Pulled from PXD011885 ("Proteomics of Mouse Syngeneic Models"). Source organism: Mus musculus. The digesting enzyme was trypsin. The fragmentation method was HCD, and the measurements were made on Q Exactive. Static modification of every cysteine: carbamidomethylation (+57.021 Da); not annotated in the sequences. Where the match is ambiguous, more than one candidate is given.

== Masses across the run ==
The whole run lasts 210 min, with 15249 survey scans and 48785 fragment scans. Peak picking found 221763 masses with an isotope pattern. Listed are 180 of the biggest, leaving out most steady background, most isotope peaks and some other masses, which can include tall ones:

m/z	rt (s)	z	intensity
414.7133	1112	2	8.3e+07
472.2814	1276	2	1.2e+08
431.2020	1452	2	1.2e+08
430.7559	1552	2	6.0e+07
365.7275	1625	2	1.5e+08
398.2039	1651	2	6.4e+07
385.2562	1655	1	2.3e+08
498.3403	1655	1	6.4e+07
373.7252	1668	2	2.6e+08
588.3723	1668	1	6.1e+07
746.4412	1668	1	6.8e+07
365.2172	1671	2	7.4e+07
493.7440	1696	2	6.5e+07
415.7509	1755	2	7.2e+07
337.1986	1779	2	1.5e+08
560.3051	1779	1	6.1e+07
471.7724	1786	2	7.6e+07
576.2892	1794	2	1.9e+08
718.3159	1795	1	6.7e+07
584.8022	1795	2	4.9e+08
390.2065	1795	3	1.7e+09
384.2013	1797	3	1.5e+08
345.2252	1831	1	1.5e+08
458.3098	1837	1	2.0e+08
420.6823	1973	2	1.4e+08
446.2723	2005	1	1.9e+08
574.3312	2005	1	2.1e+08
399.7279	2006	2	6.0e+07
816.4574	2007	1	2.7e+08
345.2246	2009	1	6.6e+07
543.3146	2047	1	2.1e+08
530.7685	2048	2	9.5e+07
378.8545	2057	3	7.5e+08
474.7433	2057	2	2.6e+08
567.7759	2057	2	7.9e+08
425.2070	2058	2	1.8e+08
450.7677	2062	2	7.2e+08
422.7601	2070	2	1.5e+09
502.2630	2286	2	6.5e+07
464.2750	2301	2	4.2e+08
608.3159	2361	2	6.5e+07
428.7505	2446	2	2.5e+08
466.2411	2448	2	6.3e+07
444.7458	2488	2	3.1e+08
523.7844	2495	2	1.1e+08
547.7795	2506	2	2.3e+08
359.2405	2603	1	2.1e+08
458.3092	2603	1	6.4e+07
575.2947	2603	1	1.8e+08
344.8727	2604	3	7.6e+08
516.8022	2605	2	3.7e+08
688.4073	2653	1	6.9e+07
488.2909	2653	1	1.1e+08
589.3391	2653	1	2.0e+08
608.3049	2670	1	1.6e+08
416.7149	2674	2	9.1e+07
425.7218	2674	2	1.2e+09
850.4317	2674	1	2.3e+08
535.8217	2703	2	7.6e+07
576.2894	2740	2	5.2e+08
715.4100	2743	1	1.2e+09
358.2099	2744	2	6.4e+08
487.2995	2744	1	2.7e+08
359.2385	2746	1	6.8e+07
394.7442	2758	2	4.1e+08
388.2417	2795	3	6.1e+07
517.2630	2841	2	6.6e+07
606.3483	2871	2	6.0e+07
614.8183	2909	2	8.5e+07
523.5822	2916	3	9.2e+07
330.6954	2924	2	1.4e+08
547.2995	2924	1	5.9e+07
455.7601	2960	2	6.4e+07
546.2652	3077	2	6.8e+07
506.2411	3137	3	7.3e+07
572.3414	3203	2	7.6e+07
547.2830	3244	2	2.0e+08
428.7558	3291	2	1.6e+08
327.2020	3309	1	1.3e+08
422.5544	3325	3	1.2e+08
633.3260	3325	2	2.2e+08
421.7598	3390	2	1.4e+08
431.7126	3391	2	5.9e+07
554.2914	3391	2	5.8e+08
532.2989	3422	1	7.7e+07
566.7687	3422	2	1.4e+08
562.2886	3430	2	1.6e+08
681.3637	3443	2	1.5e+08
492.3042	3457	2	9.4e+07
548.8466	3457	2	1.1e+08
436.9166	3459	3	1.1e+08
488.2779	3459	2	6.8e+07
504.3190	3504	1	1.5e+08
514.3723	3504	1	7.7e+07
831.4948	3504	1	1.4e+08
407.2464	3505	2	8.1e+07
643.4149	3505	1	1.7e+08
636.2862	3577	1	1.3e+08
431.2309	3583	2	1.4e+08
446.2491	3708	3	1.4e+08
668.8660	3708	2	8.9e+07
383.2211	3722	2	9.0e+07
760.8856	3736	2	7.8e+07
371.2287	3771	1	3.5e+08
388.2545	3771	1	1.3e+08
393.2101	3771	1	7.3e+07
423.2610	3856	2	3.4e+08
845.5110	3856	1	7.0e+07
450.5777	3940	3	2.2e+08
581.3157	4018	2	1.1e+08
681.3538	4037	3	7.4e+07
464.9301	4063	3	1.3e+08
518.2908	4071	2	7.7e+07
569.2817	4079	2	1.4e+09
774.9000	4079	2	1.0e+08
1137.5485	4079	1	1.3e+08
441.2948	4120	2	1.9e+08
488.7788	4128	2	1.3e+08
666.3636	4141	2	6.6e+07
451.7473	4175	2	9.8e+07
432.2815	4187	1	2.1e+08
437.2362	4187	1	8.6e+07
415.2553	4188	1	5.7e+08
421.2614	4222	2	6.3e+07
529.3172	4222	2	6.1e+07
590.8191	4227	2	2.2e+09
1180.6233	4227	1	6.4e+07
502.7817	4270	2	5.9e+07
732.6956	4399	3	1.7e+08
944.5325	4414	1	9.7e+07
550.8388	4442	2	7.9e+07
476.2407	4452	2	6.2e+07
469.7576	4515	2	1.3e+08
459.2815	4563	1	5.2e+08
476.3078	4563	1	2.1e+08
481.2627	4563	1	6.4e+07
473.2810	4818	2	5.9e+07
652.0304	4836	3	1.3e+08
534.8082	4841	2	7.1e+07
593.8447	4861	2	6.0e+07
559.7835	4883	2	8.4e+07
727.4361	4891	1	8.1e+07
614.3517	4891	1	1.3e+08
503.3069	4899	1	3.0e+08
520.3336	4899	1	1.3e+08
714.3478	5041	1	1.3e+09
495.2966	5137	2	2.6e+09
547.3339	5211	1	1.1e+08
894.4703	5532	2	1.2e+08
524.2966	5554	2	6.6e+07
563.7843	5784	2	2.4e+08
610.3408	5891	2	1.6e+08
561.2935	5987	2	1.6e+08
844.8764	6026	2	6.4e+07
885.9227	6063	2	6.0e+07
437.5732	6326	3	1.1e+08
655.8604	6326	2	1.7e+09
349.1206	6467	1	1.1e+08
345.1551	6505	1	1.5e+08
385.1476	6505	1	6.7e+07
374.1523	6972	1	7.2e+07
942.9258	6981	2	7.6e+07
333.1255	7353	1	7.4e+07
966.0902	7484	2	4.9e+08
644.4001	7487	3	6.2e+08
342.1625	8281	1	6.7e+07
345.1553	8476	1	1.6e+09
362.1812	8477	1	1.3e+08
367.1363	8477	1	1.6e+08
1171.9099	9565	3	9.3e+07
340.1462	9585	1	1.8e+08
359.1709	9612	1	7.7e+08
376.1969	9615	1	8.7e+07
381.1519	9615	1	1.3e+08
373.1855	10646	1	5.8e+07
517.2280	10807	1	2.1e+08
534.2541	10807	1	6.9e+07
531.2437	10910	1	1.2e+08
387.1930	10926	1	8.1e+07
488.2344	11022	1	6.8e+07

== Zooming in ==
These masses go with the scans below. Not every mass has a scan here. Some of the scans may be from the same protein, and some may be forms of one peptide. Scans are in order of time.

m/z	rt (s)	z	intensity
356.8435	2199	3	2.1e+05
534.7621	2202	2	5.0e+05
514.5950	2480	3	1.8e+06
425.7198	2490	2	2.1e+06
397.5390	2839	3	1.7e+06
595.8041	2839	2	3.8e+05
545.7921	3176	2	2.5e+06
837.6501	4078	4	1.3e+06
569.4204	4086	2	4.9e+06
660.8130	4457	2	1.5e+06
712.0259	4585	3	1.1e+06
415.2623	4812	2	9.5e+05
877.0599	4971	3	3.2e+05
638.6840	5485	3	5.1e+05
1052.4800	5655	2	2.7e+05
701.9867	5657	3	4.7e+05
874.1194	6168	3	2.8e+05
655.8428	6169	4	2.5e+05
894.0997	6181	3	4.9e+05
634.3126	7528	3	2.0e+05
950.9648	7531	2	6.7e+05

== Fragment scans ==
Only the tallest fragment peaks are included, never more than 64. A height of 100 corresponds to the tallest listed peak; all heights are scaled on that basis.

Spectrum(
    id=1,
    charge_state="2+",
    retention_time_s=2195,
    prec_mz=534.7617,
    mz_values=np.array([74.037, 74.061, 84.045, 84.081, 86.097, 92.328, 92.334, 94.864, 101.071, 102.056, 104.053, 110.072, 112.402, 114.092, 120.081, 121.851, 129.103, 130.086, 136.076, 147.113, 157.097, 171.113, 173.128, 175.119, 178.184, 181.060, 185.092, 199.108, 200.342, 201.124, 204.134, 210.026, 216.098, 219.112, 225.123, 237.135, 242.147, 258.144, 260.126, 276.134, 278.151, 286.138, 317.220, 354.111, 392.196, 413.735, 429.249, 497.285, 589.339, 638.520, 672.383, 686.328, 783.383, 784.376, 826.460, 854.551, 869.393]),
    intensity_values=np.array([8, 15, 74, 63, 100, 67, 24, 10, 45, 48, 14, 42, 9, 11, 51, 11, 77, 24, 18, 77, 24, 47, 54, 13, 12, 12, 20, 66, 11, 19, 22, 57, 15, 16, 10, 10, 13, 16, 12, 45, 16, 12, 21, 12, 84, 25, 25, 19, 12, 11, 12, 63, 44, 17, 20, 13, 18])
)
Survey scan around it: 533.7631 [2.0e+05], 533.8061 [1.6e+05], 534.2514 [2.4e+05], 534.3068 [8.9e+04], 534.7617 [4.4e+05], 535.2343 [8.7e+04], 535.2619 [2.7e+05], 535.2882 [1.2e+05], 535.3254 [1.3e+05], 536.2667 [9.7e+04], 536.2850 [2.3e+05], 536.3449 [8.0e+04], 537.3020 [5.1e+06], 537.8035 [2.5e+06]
Peptide call: TPSPPCPANK
Conf.: near certain, 99%
Protein: Inner centromere protein (Incenp, Q9WU62)
Peaks accounted for: a1 74.061, K-NH3 immonium 84.081, y1-H2O 129.103, y1-NH3 130.086, y1 147.113, a2 171.113, b2 199.108, a3 258.144, b3 286.138, y7^2 392.196, y4 429.249, y6 686.328, y7 783.383

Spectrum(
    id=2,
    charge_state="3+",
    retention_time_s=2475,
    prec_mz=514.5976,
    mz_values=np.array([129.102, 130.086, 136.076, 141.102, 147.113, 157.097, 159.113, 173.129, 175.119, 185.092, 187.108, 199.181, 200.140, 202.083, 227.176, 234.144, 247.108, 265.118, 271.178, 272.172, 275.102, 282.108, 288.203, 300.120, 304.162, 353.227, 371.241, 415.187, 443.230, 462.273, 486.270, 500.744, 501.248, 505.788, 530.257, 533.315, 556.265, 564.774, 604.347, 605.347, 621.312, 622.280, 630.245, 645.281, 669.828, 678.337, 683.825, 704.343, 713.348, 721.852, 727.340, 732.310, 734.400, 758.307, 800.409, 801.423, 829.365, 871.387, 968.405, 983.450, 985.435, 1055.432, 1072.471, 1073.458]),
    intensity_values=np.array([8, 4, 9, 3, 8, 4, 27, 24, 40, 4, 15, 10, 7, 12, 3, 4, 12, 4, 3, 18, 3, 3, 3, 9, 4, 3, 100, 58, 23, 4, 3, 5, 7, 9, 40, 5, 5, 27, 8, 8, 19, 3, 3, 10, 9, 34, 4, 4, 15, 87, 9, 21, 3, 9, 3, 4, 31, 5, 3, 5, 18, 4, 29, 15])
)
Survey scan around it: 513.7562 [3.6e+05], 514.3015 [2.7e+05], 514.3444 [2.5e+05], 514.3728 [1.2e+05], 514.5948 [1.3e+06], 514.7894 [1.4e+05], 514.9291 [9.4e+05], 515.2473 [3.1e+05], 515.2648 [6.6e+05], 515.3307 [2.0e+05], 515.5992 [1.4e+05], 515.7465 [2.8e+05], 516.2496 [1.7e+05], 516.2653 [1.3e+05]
Peptide call: VSNIQDENRDPVR
Conf.: near certain, 99%
Protein: Inner centromere protein (Incenp, Q9WU62)
Peaks accounted for: a2 159.113, y1 175.119, b2 187.108, int(SN) 202.083, y3-H2O 353.227, y3 371.241, y7^2 443.230, y4 486.270, y8^2 500.744, y9-NH3^2 556.265, y9^2 564.774, y10^2 621.312, y11-NH3^2 669.828, y11^2 678.337, y12^2 721.852, y8-NH3 983.450

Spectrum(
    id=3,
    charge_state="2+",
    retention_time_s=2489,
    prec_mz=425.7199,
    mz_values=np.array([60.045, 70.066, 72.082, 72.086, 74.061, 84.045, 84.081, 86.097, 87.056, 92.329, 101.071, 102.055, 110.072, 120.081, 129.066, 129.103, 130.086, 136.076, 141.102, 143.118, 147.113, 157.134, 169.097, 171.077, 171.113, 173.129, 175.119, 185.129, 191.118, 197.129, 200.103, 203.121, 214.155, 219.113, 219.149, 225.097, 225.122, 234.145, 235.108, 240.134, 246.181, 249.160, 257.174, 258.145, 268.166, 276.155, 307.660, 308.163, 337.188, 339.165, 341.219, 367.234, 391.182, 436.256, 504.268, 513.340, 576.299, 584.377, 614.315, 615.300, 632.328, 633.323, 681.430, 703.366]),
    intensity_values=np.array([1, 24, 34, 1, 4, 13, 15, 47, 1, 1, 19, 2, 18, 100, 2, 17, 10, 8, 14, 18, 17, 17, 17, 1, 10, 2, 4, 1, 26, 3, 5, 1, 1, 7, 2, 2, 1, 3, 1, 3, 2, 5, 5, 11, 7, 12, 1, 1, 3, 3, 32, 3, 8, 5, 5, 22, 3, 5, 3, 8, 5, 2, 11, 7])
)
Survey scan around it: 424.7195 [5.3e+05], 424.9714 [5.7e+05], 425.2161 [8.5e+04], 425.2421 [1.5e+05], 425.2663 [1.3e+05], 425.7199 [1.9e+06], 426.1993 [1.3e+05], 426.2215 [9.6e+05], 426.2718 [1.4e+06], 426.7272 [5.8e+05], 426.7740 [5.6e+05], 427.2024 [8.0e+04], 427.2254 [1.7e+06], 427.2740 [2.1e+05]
Peptide call: FAQIDEK
Conf.: near certain, 99%
Protein: Inner centromere protein (Incenp, Q9WU62)
Peaks accounted for: E-H2O immonium 84.045, K-NH3 immonium 84.081, L/I immonium 86.097, Q immonium 101.071, E immonium 102.055, F immonium 120.081, y1-H2O 129.103, y1-NH3 130.086, y1 147.113, a2 191.118, int(AQ) 200.103, b2 219.113, y2-H2O 258.145, y2 276.155, y5-H2O^2 307.660, y3 391.182, y4 504.268, y5-H2O 614.315, y5-NH3 615.300, y5 632.328, y6 703.366
Likely co-fragmented peptide: VAPAPAVVK, 2+, precursor 426.27. Ions: b2 171.113, y2 246.181, b3 268.166, b5 436.256, y5 513.340, y6 584.377, y7 681.430

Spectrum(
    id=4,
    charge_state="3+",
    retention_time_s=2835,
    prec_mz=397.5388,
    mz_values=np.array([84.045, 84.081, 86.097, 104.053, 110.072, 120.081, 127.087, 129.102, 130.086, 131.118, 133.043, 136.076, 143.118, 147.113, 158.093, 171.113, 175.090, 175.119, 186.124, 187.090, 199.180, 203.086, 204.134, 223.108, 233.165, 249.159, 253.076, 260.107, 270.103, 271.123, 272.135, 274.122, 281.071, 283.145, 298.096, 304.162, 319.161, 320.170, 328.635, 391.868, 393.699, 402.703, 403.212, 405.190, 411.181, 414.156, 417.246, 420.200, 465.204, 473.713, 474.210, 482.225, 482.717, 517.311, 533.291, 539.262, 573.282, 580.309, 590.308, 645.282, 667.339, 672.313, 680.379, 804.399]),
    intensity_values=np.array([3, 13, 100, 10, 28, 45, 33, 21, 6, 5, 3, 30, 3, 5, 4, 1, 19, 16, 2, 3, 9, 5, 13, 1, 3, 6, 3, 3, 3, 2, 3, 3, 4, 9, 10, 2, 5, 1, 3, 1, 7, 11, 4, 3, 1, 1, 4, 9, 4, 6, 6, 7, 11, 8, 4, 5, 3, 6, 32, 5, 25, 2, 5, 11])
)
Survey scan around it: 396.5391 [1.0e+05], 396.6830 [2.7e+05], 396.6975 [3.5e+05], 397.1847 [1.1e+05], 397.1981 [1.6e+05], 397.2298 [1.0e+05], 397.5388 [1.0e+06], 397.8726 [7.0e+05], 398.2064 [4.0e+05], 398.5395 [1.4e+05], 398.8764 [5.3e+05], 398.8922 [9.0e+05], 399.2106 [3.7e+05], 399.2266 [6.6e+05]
Peptide call: IICHSYLER
Conf.: near certain, 99%
Protein: Inner centromere protein (Incenp, Q9WU62)
Peaks accounted for: E-H2O immonium 84.045, L/I immonium 86.097, H immonium 110.072, C(cam) immonium 133.043, Y immonium 136.076, y1-NH3 158.093, y1 175.119, a2 199.180, int(CH-CO) 270.103, int(IC) 274.122, int(CH) 298.096, y2 304.162, y6-H2O^2 393.699, y6^2 402.703, int(ICH) 411.181, y3 417.246, y7-H2O^2 473.713, y7-NH3^2 474.210, y7^2 482.717, y8^2 539.262, y4 580.309, y5 667.339, y6 804.399

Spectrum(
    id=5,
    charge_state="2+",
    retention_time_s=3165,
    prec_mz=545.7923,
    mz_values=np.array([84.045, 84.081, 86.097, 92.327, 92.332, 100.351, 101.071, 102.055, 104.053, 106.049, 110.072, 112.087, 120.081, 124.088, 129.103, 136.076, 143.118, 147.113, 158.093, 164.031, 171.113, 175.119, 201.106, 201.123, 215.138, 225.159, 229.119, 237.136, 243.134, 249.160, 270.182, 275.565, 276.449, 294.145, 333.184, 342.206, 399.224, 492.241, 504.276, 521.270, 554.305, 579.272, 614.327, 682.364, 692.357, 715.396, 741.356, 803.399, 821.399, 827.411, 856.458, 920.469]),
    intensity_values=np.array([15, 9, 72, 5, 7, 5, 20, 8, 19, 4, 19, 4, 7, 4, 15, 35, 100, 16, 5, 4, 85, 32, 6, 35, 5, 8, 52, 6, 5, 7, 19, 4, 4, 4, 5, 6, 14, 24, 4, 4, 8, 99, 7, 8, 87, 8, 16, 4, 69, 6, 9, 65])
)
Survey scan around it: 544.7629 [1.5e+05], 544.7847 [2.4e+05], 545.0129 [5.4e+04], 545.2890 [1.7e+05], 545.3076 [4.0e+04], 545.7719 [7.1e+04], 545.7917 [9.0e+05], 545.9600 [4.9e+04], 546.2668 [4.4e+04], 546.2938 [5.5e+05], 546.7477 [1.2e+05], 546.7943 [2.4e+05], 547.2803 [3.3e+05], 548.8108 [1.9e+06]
Peptide call: AVVEISTSER
Conf.: near certain, 99%
Protein: Inner centromere protein (Incenp, Q9WU62)
Peaks accounted for: E-H2O immonium 84.045, L/I immonium 86.097, E immonium 102.055, R-NH3 immonium 112.087, a2 143.118, y1-NH3 158.093, b2 171.113, y1 175.119, int(IS) 201.123, int(EI-CO) 215.138, int(VE) 229.119, int(EI) 243.134, b3 270.182, b4 399.224, y4 492.241, y5 579.272, y6 692.357, y7 821.399, y8 920.469

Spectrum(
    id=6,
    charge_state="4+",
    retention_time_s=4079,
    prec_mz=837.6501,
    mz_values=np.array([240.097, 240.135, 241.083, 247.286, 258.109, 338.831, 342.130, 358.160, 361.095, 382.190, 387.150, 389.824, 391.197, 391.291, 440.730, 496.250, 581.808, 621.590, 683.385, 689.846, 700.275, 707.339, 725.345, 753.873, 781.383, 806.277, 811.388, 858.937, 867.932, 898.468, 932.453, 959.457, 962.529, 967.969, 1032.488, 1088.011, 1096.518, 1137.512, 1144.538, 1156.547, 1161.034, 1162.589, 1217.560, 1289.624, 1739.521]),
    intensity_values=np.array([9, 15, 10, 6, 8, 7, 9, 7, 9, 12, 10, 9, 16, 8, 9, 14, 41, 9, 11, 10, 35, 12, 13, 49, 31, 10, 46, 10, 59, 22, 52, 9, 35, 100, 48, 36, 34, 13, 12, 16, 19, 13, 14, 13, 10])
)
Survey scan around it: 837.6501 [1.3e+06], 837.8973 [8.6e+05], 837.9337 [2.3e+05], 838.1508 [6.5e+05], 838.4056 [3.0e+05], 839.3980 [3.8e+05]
Peptide call: PAAAGQTTTVEEQEAELDQTDGHREPPQSVR
Conf.: very likely, 90%
Protein: Inner centromere protein (Incenp, Q9WU62)
Peaks accounted for: int(EQ-H2O) 240.097, b3 240.135, int(EQ) 258.109, int(VEE) 358.160, int(EEQ) 387.150, b6 496.250, y10^2 581.808, y6 683.385, y12^2 689.846, y13^2 753.873, b9-H2O 781.383, y14^2 811.388, y15^2 867.932, b10 898.468, y16^2 932.453, y17-NH3^2 959.457, y17^2 967.969, y18^2 1032.488, y19-NH3^2 1088.011, y19^2 1096.518, b12 1156.547, y20^2 1161.034

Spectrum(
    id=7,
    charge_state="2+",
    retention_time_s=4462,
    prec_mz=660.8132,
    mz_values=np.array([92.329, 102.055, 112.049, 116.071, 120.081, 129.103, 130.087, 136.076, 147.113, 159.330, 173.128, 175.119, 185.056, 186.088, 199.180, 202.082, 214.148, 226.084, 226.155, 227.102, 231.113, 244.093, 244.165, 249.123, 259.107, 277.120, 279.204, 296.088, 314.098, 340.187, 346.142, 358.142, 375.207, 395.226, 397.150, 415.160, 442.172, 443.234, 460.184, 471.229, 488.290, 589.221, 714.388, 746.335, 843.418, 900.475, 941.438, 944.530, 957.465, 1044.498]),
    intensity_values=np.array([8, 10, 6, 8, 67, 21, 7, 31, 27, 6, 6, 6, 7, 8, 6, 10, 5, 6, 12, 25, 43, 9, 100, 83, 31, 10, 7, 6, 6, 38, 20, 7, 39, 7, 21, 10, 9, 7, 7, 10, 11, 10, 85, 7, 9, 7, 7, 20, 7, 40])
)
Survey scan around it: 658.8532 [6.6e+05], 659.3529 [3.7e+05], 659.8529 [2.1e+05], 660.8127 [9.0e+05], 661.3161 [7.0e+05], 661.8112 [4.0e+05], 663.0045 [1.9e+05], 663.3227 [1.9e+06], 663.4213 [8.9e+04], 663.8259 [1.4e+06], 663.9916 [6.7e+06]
Peptide call: EFSNEPELMPK
Conf.: near certain, 99%
Protein: Inner centromere protein (Incenp, Q9WU62)
Peaks accounted for: a1 102.055, F immonium 120.081, y1-H2O 129.103, y1-NH3 130.087, y1 147.113, int(SN) 202.082, int(NE-H2O) 226.084, y2-H2O 226.155, int(EP) 227.102, int(NE) 244.093, y2 244.165, a2 249.123, b2-H2O 259.107, b2 277.120, int(PEL) 340.187, b3-H2O 346.142, y3 375.207, b4-H2O 460.184, int(PELM) 471.229, y4 488.290, b5-H2O 589.221, y6 714.388, y7 843.418, y8 957.465, y9 1044.498

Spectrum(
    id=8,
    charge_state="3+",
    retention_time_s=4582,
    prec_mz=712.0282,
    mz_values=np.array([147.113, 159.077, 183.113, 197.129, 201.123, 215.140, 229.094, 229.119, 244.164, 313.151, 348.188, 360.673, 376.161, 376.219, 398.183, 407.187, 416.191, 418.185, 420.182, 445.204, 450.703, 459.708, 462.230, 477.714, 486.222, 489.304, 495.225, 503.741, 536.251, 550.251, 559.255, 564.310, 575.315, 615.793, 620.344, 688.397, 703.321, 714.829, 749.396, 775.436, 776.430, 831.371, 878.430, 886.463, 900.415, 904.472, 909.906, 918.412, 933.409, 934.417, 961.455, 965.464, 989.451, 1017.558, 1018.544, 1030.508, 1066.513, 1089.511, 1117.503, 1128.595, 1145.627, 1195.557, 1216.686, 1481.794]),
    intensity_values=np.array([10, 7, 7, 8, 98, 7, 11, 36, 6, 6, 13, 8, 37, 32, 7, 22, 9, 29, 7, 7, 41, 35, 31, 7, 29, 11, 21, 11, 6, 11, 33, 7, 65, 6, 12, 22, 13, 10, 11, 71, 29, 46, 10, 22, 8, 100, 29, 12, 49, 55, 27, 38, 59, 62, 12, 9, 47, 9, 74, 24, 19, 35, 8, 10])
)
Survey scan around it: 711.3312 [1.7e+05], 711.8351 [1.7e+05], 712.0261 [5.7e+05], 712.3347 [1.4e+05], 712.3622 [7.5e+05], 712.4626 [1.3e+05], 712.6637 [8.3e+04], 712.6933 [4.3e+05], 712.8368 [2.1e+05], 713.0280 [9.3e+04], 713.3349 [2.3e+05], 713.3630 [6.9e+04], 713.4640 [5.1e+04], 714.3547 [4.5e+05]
Peptide call: TCRPSTQSAQIESLLNSNK
Conf.: near certain, 99%
Protein: Alpha-1,6-mannosyl-glycoprotein 2-beta-N-acetylglucosaminyltransferase (Mgat2, Q921V5)
Peaks accounted for: y1 147.113, int(SA) 159.077, int(SL-H2O) 183.113, int(SL) 201.123, y3 348.188, b7-H2O^2 407.187, b7^2 416.191, b3 418.185, y4-NH3 445.204, b8-H2O^2 450.703, b8^2 459.708, y4 462.230, b9-H2O^2 486.222, b9^2 495.225, b10-H2O^2 550.251, b10^2 559.255, y10-H2O^2 564.310, y5 575.315, b11^2 615.793, y6 688.397, b6 703.321, b13-H2O^2 714.829, y7 775.436, b7 831.371, y8-H2O 886.463, y8 904.472, b8 918.412, a9 961.455, b9 989.451, y9 1017.558, a10 1089.511, b10 1117.503, y10-NH3 1128.595, y10 1145.627

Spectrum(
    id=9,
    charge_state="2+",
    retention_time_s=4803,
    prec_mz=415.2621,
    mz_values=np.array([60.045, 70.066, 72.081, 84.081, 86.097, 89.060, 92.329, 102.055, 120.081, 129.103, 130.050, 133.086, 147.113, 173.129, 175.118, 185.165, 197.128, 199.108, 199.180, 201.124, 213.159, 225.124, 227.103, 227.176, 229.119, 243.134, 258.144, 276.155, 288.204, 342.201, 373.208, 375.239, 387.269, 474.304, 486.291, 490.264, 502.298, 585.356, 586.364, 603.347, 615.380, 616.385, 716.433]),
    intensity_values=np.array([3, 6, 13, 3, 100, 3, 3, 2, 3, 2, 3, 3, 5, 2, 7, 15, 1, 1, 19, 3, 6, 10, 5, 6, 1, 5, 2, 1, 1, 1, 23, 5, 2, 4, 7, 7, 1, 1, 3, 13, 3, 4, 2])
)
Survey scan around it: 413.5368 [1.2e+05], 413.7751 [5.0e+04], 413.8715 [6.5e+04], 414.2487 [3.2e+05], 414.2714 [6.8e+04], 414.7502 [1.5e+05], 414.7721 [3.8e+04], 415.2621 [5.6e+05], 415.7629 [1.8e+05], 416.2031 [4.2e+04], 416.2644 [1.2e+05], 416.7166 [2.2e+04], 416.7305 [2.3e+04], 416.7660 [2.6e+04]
Peptide call: LLIDSLR
Conf.: very likely, 85%
Competing matches: LLLDSIR [long shot, 10%]
Leucine and isoleucine cannot be told apart here.
Protein: Alpha-1,6-mannosyl-glycoprotein 2-beta-N-acetylglucosaminyltransferase (Mgat2, Q921V5) (or a close relative)
Peaks accounted for (top candidate): S immonium 60.045, L/I immonium 86.097, int(SL-CO) 173.129, y1 175.118, a2 199.180, int(SL) 201.124, b2 227.176, int(ID) 229.119, y2 288.204, int(LID) 342.201, y3 375.239, y4 490.264, y5 603.347, y6 716.433

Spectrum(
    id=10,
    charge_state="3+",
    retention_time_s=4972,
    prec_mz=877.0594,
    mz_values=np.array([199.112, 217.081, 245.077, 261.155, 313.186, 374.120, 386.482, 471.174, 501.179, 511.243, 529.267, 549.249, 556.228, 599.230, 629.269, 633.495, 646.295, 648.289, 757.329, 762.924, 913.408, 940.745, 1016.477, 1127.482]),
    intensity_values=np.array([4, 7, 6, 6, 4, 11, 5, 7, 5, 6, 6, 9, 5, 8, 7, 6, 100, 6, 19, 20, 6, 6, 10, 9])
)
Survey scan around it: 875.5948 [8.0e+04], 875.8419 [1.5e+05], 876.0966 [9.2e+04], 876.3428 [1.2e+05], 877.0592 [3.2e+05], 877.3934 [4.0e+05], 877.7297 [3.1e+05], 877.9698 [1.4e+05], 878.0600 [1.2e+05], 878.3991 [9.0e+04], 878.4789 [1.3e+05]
Peptide call: QAISEPDEEQLEDEELQPCQNK
Conf.: very likely, 90%
Protein: Inner centromere protein (Incenp, Q9WU62)
Peaks accounted for: int(SE) 217.081, int(DE) 245.077, y2 261.155, b3 313.186, int(DEE) 374.120, int(EPDE) 471.174, int(PDEEQ) 599.230, y5-NH3 629.269, y5 646.295, y6-NH3 757.329, y8 1016.477, b10 1127.482

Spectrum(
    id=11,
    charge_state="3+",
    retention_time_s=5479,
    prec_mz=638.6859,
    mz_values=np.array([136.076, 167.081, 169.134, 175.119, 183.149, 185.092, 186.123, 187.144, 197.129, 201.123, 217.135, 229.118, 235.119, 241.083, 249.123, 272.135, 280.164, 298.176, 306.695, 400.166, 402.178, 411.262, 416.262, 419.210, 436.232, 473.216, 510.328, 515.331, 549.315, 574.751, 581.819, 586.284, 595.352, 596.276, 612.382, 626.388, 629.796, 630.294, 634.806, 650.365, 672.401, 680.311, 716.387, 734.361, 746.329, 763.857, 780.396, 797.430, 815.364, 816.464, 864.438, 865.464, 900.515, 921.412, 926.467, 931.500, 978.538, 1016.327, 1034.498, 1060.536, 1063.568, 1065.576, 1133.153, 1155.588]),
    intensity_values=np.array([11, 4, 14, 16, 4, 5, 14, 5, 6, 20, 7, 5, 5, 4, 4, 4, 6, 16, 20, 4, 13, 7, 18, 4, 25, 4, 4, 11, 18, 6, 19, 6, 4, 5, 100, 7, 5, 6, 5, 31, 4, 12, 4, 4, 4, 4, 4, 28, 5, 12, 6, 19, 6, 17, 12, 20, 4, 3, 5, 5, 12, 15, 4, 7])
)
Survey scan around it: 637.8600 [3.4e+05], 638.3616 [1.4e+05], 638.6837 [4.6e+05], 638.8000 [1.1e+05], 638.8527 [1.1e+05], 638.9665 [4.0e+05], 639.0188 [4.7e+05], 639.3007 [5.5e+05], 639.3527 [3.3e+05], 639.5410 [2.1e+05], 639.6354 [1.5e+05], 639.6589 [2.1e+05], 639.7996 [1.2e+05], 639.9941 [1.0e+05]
Peptide call: SKPVTIVEEN(+0.98)GFPVLQR
Conf.: near certain, 98%
Protein: Inner centromere protein (Incenp, Q9WU62)
Peaks accounted for: y1 175.119, int(PVT-H2O) 280.164, int(PVT) 298.176, y5^2 306.695, int(PVTI) 411.262, y3 416.262, int(PVTIV) 510.328, y4 515.331, y5-NH3 595.352, y5 612.382, b6 626.388, b15-H2O^2 797.430, y8 931.500, y9 1060.536, b11 1155.588

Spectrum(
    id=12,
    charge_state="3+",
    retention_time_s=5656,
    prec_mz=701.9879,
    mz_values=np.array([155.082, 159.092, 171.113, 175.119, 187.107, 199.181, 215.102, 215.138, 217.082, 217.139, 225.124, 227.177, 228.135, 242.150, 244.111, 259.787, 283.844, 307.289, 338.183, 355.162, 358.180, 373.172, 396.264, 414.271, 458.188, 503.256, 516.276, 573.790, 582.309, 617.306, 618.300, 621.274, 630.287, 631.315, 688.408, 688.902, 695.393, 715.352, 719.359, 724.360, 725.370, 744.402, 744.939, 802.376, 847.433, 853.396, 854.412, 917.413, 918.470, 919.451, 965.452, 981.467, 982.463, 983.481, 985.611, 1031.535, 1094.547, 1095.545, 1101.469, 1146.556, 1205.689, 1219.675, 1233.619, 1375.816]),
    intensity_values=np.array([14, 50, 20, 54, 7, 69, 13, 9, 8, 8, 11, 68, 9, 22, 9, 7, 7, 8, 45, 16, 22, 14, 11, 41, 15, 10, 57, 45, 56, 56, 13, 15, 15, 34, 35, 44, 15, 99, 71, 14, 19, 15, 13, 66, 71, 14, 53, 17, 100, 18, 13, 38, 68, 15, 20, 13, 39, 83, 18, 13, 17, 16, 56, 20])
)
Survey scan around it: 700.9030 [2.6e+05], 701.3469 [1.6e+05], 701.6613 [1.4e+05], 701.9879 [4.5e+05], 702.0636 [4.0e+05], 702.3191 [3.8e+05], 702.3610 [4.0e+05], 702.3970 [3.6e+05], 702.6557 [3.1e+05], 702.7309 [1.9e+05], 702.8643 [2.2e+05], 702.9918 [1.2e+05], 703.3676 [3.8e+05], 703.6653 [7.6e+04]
Peptide call: ASWGLQDSPGSTDSPWQER
Conf.: very likely, 90%
Protein: Inner centromere protein (Incenp, Q9WU62)
Peaks accounted for: W immonium 159.092, y1 175.119, y5^2 358.180, y4 618.300, y11^2 630.287, y5 715.352, y7 917.413

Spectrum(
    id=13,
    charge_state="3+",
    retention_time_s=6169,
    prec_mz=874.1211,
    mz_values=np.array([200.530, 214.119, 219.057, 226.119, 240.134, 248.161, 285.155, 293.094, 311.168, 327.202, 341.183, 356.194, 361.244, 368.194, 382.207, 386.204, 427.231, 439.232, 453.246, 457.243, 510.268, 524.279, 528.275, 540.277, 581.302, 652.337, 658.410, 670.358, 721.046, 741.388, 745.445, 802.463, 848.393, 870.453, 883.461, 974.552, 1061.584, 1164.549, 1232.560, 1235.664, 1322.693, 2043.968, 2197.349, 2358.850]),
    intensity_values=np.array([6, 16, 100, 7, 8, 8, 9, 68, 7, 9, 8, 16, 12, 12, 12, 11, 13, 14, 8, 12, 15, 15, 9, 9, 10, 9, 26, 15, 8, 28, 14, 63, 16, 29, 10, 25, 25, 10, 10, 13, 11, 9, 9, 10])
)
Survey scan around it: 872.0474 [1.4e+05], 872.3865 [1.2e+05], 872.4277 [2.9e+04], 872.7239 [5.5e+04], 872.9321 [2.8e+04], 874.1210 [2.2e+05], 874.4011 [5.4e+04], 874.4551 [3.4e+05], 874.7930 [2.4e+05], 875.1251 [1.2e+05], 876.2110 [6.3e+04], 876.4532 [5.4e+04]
Peptide call: ATAAAAAAAAAASVASASSSSTAGSPTVLTK
Conf.: near certain, 99%
Protein: Inner centromere protein (Incenp, Q9WU62)
Peaks accounted for: int(AAA) 214.119, b3-H2O 226.119, y2 248.161, int(AAAA) 285.155, y3 361.244, b5-H2O 368.194, b5 386.204, b6-H2O 439.232, b6 457.243, b7-H2O 510.268, b7 528.275, b8-H2O 581.302, b9-H2O 652.337, y6 658.410, b9 670.358, b10 741.388, y7 745.445, y8 802.463, b12 883.461, y10 974.552, y11 1061.584, y13 1235.664, y14 1322.693

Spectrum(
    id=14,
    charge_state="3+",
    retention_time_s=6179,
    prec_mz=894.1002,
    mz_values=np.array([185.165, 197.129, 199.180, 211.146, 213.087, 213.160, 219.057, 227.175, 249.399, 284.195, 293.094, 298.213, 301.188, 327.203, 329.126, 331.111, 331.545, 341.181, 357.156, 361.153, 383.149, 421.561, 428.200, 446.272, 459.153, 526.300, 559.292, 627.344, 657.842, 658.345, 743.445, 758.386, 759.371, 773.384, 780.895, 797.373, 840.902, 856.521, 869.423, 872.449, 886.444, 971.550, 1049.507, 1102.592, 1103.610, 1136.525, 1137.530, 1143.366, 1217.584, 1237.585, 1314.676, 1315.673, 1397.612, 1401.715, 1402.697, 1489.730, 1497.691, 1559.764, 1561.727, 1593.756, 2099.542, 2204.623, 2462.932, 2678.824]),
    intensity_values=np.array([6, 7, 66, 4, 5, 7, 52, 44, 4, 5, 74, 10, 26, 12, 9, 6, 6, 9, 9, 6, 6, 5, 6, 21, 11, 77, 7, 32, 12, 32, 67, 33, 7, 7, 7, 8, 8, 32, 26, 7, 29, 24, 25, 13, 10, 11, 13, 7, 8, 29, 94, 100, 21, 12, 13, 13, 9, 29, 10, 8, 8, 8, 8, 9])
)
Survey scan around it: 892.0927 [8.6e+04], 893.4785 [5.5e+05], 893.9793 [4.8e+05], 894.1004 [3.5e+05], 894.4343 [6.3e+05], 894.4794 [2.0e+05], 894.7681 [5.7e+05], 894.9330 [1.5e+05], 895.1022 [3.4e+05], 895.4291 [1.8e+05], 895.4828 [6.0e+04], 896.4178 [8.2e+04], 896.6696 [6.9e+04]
Peptide call: VLNMTVDVQSPVCTSYQMTPQGPK
Conf.: near certain, 99%
Protein: Inner centromere protein (Incenp, Q9WU62)
Peaks accounted for: a2 185.165, b2 213.160, y3 301.188, b3 327.203, int(PVC) 357.156, int(VCT) 361.153, y5 526.300, b5 559.292, y6 627.344, y7 758.386, b7 773.384, y14^2 797.373, y15^2 840.902, y8-NH3 869.423, b8 872.449, y8 886.444, y9 1049.507, y10 1136.525, y10+i 1137.530, y11 1237.585, y12 1397.612, y14 1593.756
Likely co-fragmented peptide: IIASSPDMDLPTVSALR, 2+, precursor 893.48. Ions: b2 227.175, b3 298.213, y4 446.272, y7 743.445, y8 856.521, y9 971.550, y10 1102.592, y12 1314.676, y15 1559.764

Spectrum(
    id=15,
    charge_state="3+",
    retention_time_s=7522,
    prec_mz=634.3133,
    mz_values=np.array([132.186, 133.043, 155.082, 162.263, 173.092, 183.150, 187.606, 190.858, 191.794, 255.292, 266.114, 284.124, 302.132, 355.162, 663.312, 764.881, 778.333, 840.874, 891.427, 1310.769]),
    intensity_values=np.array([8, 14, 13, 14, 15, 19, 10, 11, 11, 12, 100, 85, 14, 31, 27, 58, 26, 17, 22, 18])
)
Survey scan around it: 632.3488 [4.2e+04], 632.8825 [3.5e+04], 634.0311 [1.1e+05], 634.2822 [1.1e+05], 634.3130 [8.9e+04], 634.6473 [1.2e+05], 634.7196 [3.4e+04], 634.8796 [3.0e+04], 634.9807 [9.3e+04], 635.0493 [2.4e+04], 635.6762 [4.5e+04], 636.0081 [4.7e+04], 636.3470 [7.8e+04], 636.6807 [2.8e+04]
Peptide call: (+42.01)-GTTAPGPICLLDLCDQK
Conf.: very likely, 90%
Protein: Inner centromere protein (Incenp, Q9WU62)
Peaks accounted for: C(cam) immonium 133.043, int(PG) 155.082, a2 173.092, b3-H2O 284.124, b3 302.132, b4-H2O 355.162, y5 663.312, y13^2 764.881, y6 778.333, y7 891.427

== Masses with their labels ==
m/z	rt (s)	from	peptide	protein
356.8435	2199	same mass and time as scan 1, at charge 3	TPSPPCPANK	Incenp
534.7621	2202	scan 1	TPSPPCPANK	Incenp
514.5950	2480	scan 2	VSNIQDENRDPVR	Incenp
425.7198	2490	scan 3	FAQIDEK	Incenp
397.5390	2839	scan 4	IICHSYLER	Incenp
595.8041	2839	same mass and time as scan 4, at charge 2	IICHSYLER	Incenp
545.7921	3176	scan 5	AVVEISTSER	Incenp
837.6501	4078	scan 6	PAAAGQTTTVEEQEAELDQTDGHREPPQSVR	Incenp
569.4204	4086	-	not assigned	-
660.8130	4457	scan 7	EFSNEPELMPK	Incenp
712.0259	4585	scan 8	TCRPSTQSAQIESLLNSNK	Mgat2
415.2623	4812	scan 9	LLIDSLR	Mgat2 (or a close relative)
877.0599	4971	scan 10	QAISEPDEEQLEDEELQPCQNK	Incenp
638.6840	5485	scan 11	SKPVTIVEEN(+0.98)GFPVLQR	Incenp
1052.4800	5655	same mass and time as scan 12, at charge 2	ASWGLQDSPGSTDSPWQER	Incenp
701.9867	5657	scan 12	ASWGLQDSPGSTDSPWQER	Incenp
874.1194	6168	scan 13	ATAAAAAAAAAASVASASSSSTAGSPTVLTK	Incenp
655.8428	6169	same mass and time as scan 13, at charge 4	ATAAAAAAAAAASVASASSSSTAGSPTVLTK	Incenp
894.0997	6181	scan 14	VLNMTVDVQSPVCTSYQMTPQGPK	Incenp
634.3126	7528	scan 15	(+42.01)-GTTAPGPICLLDLCDQK	Incenp
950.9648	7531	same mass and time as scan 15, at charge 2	(+42.01)-GTTAPGPICLLDLCDQK	Incenp

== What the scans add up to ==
- Scans 1, 2, 3, 4, 5, 6, 7, 10, 11, 12, 13, 14 and 15: 13 peptides of Inner centromere protein (Incenp, Q9WU62). These scans cover residues 2-18, 48-58, 71-83, 103-119, 123-153, 155-164, 238-256, 329-337, 393-423, 430-461, 578-584 and 757-780 of its 880 residues.
- Scans 8 and 9: 2 peptides of Alpha-1,6-mannosyl-glycoprotein 2-beta-N-acetylglucosaminyltransferase (Mgat2, Q921V5). These scans cover residues 128-134 and 380-398 of its 442 residues. 1 of the peptides could also come from a close relative.